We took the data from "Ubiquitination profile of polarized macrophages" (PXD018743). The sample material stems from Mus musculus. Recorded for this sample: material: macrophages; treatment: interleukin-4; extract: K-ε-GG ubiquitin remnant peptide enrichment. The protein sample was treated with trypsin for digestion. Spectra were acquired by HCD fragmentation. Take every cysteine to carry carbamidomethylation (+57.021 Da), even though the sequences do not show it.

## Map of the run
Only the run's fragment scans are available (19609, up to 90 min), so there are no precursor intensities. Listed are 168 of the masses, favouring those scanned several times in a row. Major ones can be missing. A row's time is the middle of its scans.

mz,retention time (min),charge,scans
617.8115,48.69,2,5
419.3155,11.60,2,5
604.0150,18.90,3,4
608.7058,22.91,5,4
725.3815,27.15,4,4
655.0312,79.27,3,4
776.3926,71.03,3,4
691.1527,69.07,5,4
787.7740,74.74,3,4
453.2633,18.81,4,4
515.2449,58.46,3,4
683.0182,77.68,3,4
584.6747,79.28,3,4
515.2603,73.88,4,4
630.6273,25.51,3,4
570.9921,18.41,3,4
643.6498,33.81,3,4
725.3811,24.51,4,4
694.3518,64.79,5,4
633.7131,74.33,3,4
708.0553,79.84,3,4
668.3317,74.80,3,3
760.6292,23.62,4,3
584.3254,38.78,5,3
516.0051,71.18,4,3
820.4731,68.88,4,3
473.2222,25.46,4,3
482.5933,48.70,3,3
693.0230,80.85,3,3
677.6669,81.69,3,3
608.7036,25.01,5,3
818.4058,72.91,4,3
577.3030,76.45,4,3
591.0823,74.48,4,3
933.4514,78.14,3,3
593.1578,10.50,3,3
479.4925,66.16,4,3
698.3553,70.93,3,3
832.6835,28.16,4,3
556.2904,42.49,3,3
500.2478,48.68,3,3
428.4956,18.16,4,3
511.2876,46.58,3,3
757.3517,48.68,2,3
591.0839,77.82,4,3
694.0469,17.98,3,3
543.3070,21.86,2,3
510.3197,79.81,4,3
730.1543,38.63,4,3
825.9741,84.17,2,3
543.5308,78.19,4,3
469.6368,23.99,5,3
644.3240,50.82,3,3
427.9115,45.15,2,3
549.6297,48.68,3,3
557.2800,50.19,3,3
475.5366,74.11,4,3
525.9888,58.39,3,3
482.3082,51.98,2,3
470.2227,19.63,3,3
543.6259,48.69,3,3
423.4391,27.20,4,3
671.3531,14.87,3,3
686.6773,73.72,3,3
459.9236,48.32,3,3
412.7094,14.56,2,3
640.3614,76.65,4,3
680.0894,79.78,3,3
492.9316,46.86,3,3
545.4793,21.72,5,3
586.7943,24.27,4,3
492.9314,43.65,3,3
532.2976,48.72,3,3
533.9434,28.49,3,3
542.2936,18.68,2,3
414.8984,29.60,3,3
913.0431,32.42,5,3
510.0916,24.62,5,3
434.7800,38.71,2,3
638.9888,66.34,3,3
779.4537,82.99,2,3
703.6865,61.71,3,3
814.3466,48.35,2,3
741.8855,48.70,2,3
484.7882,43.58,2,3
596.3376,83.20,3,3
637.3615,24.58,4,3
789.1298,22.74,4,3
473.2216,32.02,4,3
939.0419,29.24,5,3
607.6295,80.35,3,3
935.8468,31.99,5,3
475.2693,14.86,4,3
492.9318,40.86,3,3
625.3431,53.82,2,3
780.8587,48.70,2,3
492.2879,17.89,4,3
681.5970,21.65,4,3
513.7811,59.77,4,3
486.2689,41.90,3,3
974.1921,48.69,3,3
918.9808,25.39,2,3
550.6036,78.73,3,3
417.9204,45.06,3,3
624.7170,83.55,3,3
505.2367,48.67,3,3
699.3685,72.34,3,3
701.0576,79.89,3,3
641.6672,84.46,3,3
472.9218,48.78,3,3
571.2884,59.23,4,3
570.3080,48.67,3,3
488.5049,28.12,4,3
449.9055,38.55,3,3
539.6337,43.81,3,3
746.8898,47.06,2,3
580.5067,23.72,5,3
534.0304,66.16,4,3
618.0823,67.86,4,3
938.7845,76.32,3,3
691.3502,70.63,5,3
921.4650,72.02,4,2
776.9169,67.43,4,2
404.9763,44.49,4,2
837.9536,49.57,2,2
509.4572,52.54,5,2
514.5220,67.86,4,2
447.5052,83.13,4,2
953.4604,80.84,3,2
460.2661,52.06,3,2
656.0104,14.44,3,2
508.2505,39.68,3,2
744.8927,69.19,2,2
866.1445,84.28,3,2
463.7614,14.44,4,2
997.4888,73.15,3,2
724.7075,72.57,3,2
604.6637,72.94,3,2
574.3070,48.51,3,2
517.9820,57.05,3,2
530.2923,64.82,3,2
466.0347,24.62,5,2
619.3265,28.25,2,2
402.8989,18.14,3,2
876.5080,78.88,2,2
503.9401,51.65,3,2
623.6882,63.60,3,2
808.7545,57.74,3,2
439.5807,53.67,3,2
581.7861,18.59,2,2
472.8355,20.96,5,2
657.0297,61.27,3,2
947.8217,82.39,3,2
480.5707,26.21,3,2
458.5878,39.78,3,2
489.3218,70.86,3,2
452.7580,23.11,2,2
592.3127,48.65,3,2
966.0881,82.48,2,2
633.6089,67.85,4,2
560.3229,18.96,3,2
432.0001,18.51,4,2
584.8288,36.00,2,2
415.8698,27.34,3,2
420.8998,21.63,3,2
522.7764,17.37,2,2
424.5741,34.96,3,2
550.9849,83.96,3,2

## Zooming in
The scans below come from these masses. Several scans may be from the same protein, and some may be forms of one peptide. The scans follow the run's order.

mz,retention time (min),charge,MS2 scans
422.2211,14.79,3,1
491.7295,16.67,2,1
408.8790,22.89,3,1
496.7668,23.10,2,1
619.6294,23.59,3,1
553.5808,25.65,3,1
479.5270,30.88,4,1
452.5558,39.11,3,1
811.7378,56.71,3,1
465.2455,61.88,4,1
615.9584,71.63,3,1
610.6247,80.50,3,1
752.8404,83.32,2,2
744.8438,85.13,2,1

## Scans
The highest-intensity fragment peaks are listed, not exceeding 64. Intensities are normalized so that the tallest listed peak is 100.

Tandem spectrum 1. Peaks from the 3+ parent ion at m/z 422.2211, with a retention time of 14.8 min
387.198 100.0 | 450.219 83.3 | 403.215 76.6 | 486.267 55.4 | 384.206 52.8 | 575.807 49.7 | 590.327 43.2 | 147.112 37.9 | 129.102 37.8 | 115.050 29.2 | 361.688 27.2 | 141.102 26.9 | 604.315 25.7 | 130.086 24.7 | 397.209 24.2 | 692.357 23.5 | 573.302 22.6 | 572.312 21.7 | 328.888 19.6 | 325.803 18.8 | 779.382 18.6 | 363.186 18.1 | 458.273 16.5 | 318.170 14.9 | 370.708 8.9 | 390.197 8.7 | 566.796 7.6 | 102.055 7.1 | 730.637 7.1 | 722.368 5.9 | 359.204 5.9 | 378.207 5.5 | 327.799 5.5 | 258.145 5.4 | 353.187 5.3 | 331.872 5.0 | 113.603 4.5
Possible sequences:
1. RTEVSK[+114.0429]SSEK: 0.99
Protein: Golgi phosphoprotein 3-like (Golph3l, Q8R088)
Labelled peaks:
| m/z | ion |
|---|---|
| 147.112 | y1 |
| 363.186 | y3 |
| 450.219 | y4 |
| 692.357 | y5 |
| 779.382 | y6 |
| 390.197 | y6++ |
| 387.198 | b3 |
| 486.267 | b4 |
| 573.302 | b5 |
| 129.102 | y1-H2O |
| 130.086 | y1-NH3 |
| 258.145 | y2-H2O |
| 359.204 | a3 |
| 458.273 | a4 |
| 102.055 | imm(E) |

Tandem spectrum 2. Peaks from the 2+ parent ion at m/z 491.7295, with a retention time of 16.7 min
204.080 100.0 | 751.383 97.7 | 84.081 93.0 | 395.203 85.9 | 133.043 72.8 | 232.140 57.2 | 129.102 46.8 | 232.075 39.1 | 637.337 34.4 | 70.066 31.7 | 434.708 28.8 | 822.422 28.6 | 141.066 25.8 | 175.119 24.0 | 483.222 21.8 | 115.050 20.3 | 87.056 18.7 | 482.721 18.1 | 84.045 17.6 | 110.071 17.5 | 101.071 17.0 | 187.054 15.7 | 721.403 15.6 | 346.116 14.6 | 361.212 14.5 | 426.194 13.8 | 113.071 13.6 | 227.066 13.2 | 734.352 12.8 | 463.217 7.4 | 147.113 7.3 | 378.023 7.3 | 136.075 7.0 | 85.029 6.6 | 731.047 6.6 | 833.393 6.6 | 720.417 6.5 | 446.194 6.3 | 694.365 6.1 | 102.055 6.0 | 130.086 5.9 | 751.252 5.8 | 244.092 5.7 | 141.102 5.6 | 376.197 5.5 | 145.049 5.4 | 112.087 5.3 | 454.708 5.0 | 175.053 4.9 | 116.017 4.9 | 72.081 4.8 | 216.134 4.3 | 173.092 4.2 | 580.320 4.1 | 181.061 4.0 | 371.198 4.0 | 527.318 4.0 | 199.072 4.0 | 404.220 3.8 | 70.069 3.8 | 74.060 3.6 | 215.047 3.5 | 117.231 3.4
Possible sequences:
1. CANK[+114.0429]YGR: 0.99
Protein: 7-dehydrocholesterol reductase (Dhcr7, O88455)
Labelled peaks:
| m/z | ion |
|---|---|
| 175.119 | y1 |
| 232.140 | y2 |
| 395.203 | y3 |
| 637.337 | y4 |
| 751.383 | y5 |
| 376.197 | y5++ |
| 822.422 | y6 |
| 232.075 | b2 |
| 346.116 | b3 |
| 734.352 | y5-NH3 |
| 133.043 | a1 |
| 204.080 | a2 |
| 482.721 | p-H2O++ |
| 87.056 | imm(N) |
| 112.087 | imm(R-NH3) |
| 136.075 | imm(Y) |
| 483.222 | p-H2O++ isotope |

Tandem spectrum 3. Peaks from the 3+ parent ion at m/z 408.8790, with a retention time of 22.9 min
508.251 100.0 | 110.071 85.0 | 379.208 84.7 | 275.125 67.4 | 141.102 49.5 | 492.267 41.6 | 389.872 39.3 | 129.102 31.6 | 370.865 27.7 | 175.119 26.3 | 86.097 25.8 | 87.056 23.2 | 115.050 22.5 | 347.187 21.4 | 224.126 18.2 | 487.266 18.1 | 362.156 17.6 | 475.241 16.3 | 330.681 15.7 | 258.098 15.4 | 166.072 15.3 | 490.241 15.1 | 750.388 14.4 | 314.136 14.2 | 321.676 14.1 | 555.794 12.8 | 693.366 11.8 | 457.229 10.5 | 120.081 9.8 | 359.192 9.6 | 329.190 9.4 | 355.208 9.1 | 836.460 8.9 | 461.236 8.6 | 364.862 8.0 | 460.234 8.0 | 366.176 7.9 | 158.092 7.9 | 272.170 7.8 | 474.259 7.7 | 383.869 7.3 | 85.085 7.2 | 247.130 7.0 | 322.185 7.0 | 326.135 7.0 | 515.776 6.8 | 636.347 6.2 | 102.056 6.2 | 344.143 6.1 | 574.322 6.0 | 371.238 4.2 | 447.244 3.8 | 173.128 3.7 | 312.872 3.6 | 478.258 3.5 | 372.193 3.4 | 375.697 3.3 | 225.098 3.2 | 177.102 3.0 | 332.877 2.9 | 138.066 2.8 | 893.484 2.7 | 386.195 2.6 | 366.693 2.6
Possible sequences:
1. HHSLK[+114.0429]EGFR: 0.99
Protein: Guanine nucleotide exchange factor VAV3 (Vav3, Q9R0C8)
Labelled peaks:
| m/z | ion |
|---|---|
| 175.119 | y1 |
| 322.185 | y2 |
| 379.208 | y3 |
| 508.251 | y4 |
| 750.388 | y5 |
| 375.697 | y5++ |
| 275.125 | b2 |
| 138.066 | b2++ |
| 362.156 | b3 |
| 475.241 | b4 |
| 359.192 | b5++ |
| 158.092 | y1-NH3 |
| 490.241 | y4-H2O |
| 366.693 | y5-H2O++ |
| 344.143 | b3-H2O |
| 457.229 | b4-H2O |
| 247.130 | a2 |
| 447.244 | a4 |
| 225.098 | internal HS |
| 86.097 | imm(L/I) |
| 102.056 | imm(E) |
| 110.071 | imm(H) |
| 120.081 | imm(F) |

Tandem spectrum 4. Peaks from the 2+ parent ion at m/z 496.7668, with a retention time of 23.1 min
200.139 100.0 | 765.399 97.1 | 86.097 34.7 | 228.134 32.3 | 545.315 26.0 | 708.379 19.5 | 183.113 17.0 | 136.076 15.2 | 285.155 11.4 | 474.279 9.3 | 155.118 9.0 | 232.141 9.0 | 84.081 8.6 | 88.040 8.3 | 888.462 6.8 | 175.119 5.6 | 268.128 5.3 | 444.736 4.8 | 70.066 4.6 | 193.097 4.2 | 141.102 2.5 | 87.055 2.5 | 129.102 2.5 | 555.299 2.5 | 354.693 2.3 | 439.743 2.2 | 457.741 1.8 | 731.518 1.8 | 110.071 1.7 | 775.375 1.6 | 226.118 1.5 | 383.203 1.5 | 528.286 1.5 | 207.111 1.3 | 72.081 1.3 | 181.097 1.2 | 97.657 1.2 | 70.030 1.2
Possible sequences:
1. NLGYAK[+114.0429]GR: 0.99
Protein: DNA dC->dU-editing enzyme APOBEC-3 (Apobec3, Q99J72)
Labelled peaks:
| m/z | ion |
|---|---|
| 175.119 | y1 |
| 232.141 | y2 |
| 474.279 | y3 |
| 545.315 | y4 |
| 708.379 | y5 |
| 354.693 | y5++ |
| 765.399 | y6 |
| 383.203 | y6++ |
| 439.743 | y7++ |
| 228.134 | b2 |
| 285.155 | b3 |
| 528.286 | y4-NH3 |
| 268.128 | b3-NH3 |
| 87.055 | a1 |
| 200.139 | a2 |
| 86.097 | imm(L/I) |
| 136.076 | imm(Y) |

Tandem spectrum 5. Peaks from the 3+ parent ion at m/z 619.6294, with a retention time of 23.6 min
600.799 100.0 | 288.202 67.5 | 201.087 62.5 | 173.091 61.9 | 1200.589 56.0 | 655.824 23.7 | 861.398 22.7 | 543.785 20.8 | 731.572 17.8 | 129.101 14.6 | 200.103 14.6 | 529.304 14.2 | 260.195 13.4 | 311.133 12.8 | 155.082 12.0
Possible sequences:
1. AEEAQQPK[+114.0429]SQENDIR: 0.90
Protein: Guanine nucleotide exchange factor VAV3 (Vav3, Q9R0C8)
Labelled peaks:
| m/z | ion |
|---|---|
| 288.202 | y2 |
| 861.398 | y7 |
| 1200.589 | y9 |
| 600.799 | y9++ |
| 201.087 | b2 |
| 655.824 | y10-H2O++ |
| 173.091 | a2 |
| 200.103 | internal AQ |

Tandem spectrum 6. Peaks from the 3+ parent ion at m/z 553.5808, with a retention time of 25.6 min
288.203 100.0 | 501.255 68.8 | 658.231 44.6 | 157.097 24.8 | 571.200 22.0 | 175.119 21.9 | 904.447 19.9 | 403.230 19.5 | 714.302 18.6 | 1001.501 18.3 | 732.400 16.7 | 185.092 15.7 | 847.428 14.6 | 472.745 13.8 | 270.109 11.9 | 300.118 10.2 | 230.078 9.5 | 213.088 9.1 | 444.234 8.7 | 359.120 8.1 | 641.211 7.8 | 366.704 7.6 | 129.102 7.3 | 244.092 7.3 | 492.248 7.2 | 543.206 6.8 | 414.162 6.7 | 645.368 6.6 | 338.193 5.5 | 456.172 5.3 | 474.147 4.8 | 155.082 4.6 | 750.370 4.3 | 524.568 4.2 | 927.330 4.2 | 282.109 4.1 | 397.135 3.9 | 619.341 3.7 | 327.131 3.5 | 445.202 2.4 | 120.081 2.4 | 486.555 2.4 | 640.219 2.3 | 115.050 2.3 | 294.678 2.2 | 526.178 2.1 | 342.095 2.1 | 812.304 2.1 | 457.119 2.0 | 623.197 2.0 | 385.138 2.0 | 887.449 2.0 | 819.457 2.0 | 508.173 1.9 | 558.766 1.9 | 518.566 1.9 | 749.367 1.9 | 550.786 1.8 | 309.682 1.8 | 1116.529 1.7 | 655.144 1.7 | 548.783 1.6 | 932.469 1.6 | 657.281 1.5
Possible sequences:
1. SPDNEDPGDSK[+114.0429]DIR: 0.99
Protein: Golgi phosphoprotein 3-like (Golph3l, Q8R088)
Labelled peaks:
| m/z | ion |
|---|---|
| 175.119 | y1 |
| 288.203 | y2 |
| 403.230 | y3 |
| 645.368 | y4 |
| 732.400 | y5 |
| 366.704 | y5++ |
| 847.428 | y6 |
| 904.447 | y7 |
| 1001.501 | y8 |
| 501.255 | y8++ |
| 1116.529 | y9 |
| 558.766 | y9++ |
| 524.568 | y13+++ |
| 185.092 | b2 |
| 300.118 | b3 |
| 414.162 | b4 |
| 543.206 | b5 |
| 658.231 | b6 |
| 812.304 | b8 |
| 927.330 | b9 |
| 492.248 | y8-H2O++ |
| 282.109 | b3-H2O |
| 397.135 | b4-NH3 |
| 526.178 | b5-NH3 |
| 640.219 | b6-H2O |
| 641.211 | b6-NH3 |
| 157.097 | a2 |
| 155.082 | internal PG |
| 213.088 | internal PD |
| 230.078 | internal DN |
| 244.092 | internal NE |
| 270.109 | internal DPG |
| 327.131 | internal PDN |
| 359.120 | internal DNE |
| 385.138 | internal DPGD |
| 445.202 | internal DSK[+114.0429] |
| 456.172 | internal PDNE |
| 474.147 | internal DNED |
| 571.200 | internal PDNED |
| 714.302 | internal PGDSK[+114.0429]D |

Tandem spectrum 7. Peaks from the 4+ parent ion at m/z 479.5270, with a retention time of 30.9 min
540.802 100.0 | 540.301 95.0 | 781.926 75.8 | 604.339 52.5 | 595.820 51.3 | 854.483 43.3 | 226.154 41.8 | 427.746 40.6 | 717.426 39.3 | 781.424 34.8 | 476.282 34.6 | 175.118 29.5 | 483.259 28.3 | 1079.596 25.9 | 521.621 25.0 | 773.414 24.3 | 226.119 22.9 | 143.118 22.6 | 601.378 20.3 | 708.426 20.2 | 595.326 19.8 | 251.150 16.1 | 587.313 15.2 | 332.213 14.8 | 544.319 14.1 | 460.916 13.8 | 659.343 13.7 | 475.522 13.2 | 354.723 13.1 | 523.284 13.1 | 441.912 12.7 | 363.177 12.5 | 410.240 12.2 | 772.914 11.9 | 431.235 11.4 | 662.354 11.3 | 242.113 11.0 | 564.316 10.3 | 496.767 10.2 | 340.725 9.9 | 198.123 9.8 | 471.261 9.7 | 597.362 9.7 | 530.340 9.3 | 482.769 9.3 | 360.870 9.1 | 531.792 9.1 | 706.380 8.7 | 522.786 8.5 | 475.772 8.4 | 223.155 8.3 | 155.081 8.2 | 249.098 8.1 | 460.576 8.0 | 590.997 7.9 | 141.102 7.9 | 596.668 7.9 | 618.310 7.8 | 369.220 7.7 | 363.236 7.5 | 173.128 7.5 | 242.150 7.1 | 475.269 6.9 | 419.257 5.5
Possible sequences:
1. KPKPGSLQPQHLQSTIR: 0.98
Protein: Bromodomain adjacent to zinc finger domain protein 2A (Baz2a, Q91YE5)
Labelled peaks:
| m/z | ion |
|---|---|
| 175.118 | y1 |
| 476.282 | y4 |
| 604.339 | y5 |
| 717.426 | y6 |
| 854.483 | y7 |
| 427.746 | y7++ |
| 1079.596 | y9 |
| 540.301 | y9++ |
| 781.424 | y14++ |
| 226.154 | b2 |
| 354.723 | b7++ |
| 587.313 | y5-NH3 |
| 482.769 | y8-H2O++ |
| 483.259 | y8-NH3++ |
| 531.792 | y9-NH3++ |
| 595.326 | y10-H2O++ |
| 595.820 | y10-NH3++ |
| 772.914 | y14-NH3++ |
| 410.240 | b8-NH3++ |
| 475.269 | p-NH3++++ |
| 155.081 | internal PG |
| 198.123 | internal QP-CO |
| 223.155 | internal HL-CO |
| 226.119 | internal QP |
| 242.113 | internal PGS |
| 242.150 | internal LQ |
| 251.150 | internal HL |
| 363.177 | internal PQH |
| 475.522 | p-NH3++++ isotope |
| 475.772 | p-NH3++++ 2nd isotope |
| 540.802 | y9++ isotope |

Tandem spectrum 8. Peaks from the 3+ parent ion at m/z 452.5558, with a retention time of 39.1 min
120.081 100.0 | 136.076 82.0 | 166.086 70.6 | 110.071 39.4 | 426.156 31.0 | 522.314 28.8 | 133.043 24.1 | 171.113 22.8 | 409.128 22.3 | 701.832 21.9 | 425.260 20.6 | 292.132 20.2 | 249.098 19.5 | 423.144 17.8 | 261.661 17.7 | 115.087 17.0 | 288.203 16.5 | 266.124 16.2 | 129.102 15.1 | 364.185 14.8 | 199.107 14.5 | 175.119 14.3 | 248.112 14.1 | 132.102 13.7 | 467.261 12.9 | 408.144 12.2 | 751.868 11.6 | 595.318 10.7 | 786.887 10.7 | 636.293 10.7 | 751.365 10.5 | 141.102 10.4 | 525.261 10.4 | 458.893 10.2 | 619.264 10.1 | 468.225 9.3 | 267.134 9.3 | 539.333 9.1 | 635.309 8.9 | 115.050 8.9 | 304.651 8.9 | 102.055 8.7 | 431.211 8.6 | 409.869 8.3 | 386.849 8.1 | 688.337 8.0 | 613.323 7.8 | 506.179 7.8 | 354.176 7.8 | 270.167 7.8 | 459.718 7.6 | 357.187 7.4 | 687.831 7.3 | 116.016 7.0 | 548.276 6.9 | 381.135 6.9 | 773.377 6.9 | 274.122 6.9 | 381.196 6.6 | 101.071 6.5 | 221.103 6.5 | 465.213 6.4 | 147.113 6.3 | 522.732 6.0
Possible sequences: unidentified

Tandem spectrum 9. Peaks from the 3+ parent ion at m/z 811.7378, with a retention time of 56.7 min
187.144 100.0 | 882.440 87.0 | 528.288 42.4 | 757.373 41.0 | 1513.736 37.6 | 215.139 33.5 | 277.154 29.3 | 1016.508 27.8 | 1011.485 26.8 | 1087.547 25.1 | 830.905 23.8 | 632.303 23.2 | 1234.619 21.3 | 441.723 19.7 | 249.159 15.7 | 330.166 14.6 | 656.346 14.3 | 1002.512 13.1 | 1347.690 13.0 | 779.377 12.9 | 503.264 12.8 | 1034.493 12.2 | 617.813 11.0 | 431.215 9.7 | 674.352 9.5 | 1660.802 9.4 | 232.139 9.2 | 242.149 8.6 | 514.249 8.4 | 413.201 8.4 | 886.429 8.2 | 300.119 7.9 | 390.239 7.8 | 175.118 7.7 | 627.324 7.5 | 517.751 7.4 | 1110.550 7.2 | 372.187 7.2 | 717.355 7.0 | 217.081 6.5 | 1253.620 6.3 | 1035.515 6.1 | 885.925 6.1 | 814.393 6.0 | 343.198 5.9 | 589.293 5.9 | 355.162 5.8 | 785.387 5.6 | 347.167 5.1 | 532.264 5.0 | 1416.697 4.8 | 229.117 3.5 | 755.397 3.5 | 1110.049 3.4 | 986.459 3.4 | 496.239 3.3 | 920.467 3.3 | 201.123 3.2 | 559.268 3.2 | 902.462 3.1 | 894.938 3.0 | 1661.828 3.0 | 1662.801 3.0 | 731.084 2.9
Possible sequences:
1. TLDTTLQFPYK[+114.0429]EPEQPAGQR: 0.99
Protein: Guanine nucleotide exchange factor VAV3 (Vav3, Q9R0C8)
Labelled peaks:
| m/z | ion |
|---|---|
| 175.118 | y1 |
| 528.288 | y5 |
| 656.346 | y6 |
| 785.387 | y7 |
| 882.440 | y8 |
| 441.723 | y8++ |
| 1011.485 | y9 |
| 1253.620 | y10 |
| 627.324 | y10++ |
| 1416.697 | y11 |
| 1513.736 | y12 |
| 757.373 | y12++ |
| 1660.802 | y13 |
| 830.905 | y13++ |
| 894.938 | y14++ |
| 1110.049 | y18++ |
| 215.139 | b2 |
| 330.166 | b3 |
| 431.215 | b4 |
| 532.264 | b5 |
| 920.467 | b8 |
| 885.925 | y14-H2O++ |
| 886.429 | y14-NH3++ |
| 413.201 | b4-H2O |
| 514.249 | b5-H2O |
| 755.397 | b7-H2O |
| 902.462 | b8-H2O |
| 187.144 | a2 |
| 201.123 | internal LD-CO |
| 217.081 | internal DT |
| 229.117 | internal LD |
| 242.149 | internal LQ |
| 343.198 | internal TLQ |
| 355.162 | internal PEQ |
| 372.187 | internal K[+114.0429]E |
| 503.264 | internal PYK[+114.0429] |
| 632.303 | internal PYK[+114.0429]E |
| 1110.550 | y18++ isotope |

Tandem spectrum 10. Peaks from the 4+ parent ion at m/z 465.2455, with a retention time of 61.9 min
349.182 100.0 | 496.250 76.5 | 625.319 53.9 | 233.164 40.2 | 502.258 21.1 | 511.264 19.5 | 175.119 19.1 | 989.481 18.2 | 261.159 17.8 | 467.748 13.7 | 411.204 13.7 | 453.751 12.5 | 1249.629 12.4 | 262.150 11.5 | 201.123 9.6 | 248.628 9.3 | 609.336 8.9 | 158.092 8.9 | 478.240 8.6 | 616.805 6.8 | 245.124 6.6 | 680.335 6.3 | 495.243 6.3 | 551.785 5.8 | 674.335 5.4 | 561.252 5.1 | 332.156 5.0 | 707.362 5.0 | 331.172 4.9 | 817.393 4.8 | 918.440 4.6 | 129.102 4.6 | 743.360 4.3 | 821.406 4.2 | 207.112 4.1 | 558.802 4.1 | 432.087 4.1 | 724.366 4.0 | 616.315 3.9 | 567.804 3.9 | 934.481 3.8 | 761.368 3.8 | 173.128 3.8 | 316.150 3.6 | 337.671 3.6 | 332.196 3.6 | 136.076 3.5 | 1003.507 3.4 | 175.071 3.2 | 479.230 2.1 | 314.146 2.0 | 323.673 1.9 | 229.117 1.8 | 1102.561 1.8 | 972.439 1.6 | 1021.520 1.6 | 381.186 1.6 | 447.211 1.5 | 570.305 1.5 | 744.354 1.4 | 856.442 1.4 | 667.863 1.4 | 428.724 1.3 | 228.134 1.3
Possible sequences:
1. FLATHHNLSLDIFSSR: 0.99
Protein: DNA dC->dU-editing enzyme APOBEC-3 (Apobec3, Q99J72)
Labelled peaks:
| m/z | ion |
|---|---|
| 175.119 | y1 |
| 262.150 | y2 |
| 349.182 | y3 |
| 496.250 | y4 |
| 248.628 | y4++ |
| 609.336 | y5 |
| 724.366 | y6 |
| 261.159 | b2 |
| 332.196 | b3 |
| 570.305 | b5 |
| 707.362 | b6 |
| 821.406 | b7 |
| 411.204 | b7++ |
| 934.481 | b8 |
| 467.748 | b8++ |
| 1021.520 | b9 |
| 511.264 | b9++ |
| 567.804 | b10++ |
| 1249.629 | b11 |
| 625.319 | b11++ |
| 158.092 | y1-NH3 |
| 245.124 | y2-NH3 |
| 331.172 | y3-H2O |
| 332.156 | y3-NH3 |
| 478.240 | y4-H2O |
| 1003.507 | b9-H2O |
| 502.258 | b9-H2O++ |
| 558.802 | b10-H2O++ |
| 616.315 | b11-H2O++ |
| 616.805 | b11-NH3++ |
| 233.164 | a2 |
| 173.128 | internal LS-CO |
| 175.071 | internal SS |
| 201.123 | internal LS |
| 228.134 | internal NL |
| 229.117 | internal LD |
| 316.150 | internal SLD |
| 447.211 | internal ATHH |

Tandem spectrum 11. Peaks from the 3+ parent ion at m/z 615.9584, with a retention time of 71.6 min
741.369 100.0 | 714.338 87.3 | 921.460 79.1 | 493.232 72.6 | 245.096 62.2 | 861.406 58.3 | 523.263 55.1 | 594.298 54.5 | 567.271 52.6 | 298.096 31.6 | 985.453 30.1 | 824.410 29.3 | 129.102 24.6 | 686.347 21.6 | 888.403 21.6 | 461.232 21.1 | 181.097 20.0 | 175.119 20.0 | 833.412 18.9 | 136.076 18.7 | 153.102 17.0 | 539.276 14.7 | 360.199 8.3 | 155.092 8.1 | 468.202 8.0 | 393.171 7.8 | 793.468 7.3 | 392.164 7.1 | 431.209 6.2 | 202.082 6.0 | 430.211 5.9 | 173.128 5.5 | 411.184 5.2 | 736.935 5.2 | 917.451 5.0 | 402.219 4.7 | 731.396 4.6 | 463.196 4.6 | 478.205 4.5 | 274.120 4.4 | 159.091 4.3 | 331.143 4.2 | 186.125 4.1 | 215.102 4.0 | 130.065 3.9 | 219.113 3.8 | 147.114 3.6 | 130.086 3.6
Possible sequences:
1. HCLGVFFPM[+15.9949]FAYANR: 0.99
Protein: Non-SMC condensin I complex, subunit G (Ncapg, E9PWG6)
Labelled peaks:
| m/z | ion |
|---|---|
| 175.119 | y1 |
| 360.199 | y3 |
| 523.263 | y4 |
| 594.298 | y5 |
| 741.369 | y6 |
| 888.403 | y7 |
| 985.453 | y8 |
| 493.232 | y8++ |
| 298.096 | b2 |
| 411.184 | b3 |
| 468.202 | b4 |
| 567.271 | b5 |
| 714.338 | b6 |
| 861.406 | b7 |
| 431.209 | b7++ |
| 824.410 | y7-CH4SO |
| 921.460 | y8-CH4SO |
| 461.232 | y8-CH4SO++ |
| 393.171 | b3-H2O |
| 539.276 | a5 |
| 686.347 | a6 |
| 833.412 | a7 |
| 219.113 | internal FA |
| 245.096 | internal PM[+15.9949] |
| 274.120 | internal CL |
| 331.143 | internal CLG |
| 392.164 | internal FPM[+15.9949] |
| 430.211 | internal CLGV |
| 136.076 | imm(Y) |

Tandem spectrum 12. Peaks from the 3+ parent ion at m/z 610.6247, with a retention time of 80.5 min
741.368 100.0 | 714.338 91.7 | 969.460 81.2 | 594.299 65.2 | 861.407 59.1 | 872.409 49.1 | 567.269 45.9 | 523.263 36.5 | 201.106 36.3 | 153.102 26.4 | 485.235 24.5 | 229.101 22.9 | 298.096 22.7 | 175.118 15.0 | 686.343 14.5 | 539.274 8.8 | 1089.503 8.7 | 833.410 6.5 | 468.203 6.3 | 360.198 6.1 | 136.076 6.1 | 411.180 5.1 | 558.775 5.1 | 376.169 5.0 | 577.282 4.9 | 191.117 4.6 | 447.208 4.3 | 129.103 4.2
Against scan 11, the neutral mass is about 16.00 Da lighter. Shared peaks include that scan's b5, b6, b7, y1, y3, y4, y5 and y6. Shifted by that mass, divided by the ion's charge: scan 11's y7 to 872.409, y8 to 969.460, y8++ to 485.235.
Possible sequences:
1. HCLGVFFPMFAYANR: 0.99
Protein: Non-SMC condensin I complex, subunit G (Ncapg, E9PWG6)
Labelled peaks:
| m/z | ion |
|---|---|
| 175.118 | y1 |
| 360.198 | y3 |
| 523.263 | y4 |
| 594.299 | y5 |
| 741.368 | y6 |
| 872.409 | y7 |
| 969.460 | y8 |
| 485.235 | y8++ |
| 298.096 | b2 |
| 411.180 | b3 |
| 468.203 | b4 |
| 567.269 | b5 |
| 714.338 | b6 |
| 861.407 | b7 |
| 1089.503 | b9 |
| 539.274 | a5 |
| 686.343 | a6 |
| 833.410 | a7 |
| 201.106 | internal PM-CO |
| 229.101 | internal PM |
| 376.169 | internal FPM |
| 447.208 | internal PMFA |
| 136.076 | imm(Y) |

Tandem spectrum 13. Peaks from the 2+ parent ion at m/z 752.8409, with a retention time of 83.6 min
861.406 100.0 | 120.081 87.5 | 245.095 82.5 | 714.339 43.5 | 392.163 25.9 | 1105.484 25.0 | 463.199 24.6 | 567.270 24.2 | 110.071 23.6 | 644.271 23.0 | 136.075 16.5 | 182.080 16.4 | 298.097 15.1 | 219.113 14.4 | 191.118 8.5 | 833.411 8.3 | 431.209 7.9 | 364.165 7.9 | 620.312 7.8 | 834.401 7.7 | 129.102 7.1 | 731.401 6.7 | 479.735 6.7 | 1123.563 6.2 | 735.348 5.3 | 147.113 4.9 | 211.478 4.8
Compared with scan 11, this peptide measures about 341.19 Da lighter. Shared peaks include that scan's b2, b5, b6, b7 and b7++. Moved by the same mass: that scan's y4 to 182.080 (y1 here), y8 to 644.271 (y5 here).
Possible sequences:
1. HCLGVFFPM[+15.9949]FAY: 0.99
Protein: Non-SMC condensin I complex, subunit G (Ncapg, E9PWG6)
Labelled peaks:
| m/z | ion |
|---|---|
| 182.080 | y1 |
| 644.271 | y5 |
| 298.097 | b2 |
| 567.270 | b5 |
| 714.339 | b6 |
| 861.406 | b7 |
| 431.209 | b7++ |
| 479.735 | b8++ |
| 1105.484 | b9 |
| 833.411 | a7 |
| 191.118 | internal FA-CO |
| 219.113 | internal FA |
| 245.095 | internal PM[+15.9949] |
| 392.163 | internal FPM[+15.9949] |
| 463.199 | internal PM[+15.9949]FA |
| 110.071 | imm(H) |
| 120.081 | imm(F) |
| 136.075 | imm(Y) |

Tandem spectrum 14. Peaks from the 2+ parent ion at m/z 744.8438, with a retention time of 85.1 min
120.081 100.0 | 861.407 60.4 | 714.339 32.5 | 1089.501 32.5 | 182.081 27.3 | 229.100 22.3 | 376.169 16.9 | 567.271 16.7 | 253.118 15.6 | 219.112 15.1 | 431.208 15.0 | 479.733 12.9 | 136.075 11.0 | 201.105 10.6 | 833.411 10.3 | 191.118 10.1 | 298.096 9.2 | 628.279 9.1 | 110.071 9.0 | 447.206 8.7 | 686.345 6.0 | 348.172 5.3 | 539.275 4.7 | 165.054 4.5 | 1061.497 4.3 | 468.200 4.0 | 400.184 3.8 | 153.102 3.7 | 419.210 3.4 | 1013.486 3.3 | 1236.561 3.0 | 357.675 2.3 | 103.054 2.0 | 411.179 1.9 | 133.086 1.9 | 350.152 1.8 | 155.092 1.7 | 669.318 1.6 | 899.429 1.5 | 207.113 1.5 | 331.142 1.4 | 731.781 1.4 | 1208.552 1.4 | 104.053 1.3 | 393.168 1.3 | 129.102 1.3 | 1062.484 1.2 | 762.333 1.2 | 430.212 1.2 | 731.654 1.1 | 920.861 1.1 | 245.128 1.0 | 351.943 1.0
Against scan 13, this peptide measures about 15.99 Da lighter. Shared peaks include that scan's b2, b5, b6, b7, b7++, b8++ and y1. Moved by the same mass: scan 13's b9 to 1089.501, y5 to 628.279.
Possible sequences:
1. HCLGVFFPMFAY: 0.99
Protein: Non-SMC condensin I complex, subunit G (Ncapg, E9PWG6)
Labelled peaks:
| m/z | ion |
|---|---|
| 182.081 | y1 |
| 253.118 | y2 |
| 400.184 | y3 |
| 628.279 | y5 |
| 298.096 | b2 |
| 411.179 | b3 |
| 468.200 | b4 |
| 567.271 | b5 |
| 714.339 | b6 |
| 357.675 | b6++ |
| 861.407 | b7 |
| 431.208 | b7++ |
| 479.733 | b8++ |
| 1089.501 | b9 |
| 1236.561 | b10 |
| 393.168 | b3-H2O |
| 539.275 | a5 |
| 686.345 | a6 |
| 833.411 | a7 |
| 1061.497 | a9 |
| 191.118 | internal FA-CO |
| 201.105 | internal PM-CO |
| 219.112 | internal FA |
| 229.100 | internal PM |
| 245.128 | internal FP |
| 331.142 | internal CLG |
| 350.152 | internal MFA |
| 376.169 | internal FPM |
| 430.212 | internal CLGV |
| 447.206 | internal PMFA |
| 104.053 | imm(M) |
| 110.071 | imm(H) |
| 120.081 | imm(F) |
| 136.075 | imm(Y) |

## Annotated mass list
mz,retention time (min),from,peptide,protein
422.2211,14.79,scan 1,RTEVSK[+114.0429]SSEK,Golph3l
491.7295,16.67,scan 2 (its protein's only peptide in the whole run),CANK[+114.0429]YGR,Dhcr7 (rests on one peptide)
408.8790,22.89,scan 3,HHSLK[+114.0429]EGFR,Vav3
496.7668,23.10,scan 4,NLGYAK[+114.0429]GR,Apobec3
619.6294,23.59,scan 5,AEEAQQPK[+114.0429]SQENDIR,Vav3
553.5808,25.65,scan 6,SPDNEDPGDSK[+114.0429]DIR,Golph3l
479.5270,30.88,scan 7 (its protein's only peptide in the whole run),KPKPGSLQPQHLQSTIR,Baz2a (rests on one peptide)
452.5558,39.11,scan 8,unknown,-
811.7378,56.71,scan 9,TLDTTLQFPYK[+114.0429]EPEQPAGQR,Vav3
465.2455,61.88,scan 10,FLATHHNLSLDIFSSR,Apobec3
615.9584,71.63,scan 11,HCLGVFFPM[+15.9949]FAYANR,Ncapg
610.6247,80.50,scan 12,HCLGVFFPMFAYANR,Ncapg
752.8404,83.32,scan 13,HCLGVFFPM[+15.9949]FAY,Ncapg
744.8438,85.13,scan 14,HCLGVFFPMFAY,Ncapg

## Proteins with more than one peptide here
- Scans 1 and 6: 2 peptides of Golgi phosphoprotein 3-like (Golph3l, Q8R088). These scans cover residues 10-19 and 32-45 of its 285 residues.
- Scans 3, 5 and 9: 3 peptides of Guanine nucleotide exchange factor VAV3 (Vav3, Q9R0C8). These scans cover residues 179-193 and 748-776 of its 847 residues.
- Scans 4 and 10: 2 peptides of DNA dC->dU-editing enzyme APOBEC-3 (Apobec3, Q99J72). These scans cover residues 43-50 and 126-141 of its 440 residues.
- Scans 11, 12, 13 and 14: 2 peptides of Non-SMC condensin I complex, subunit G (Ncapg, E9PWG6). These scans cover residues 748-762 of its 1004 residues.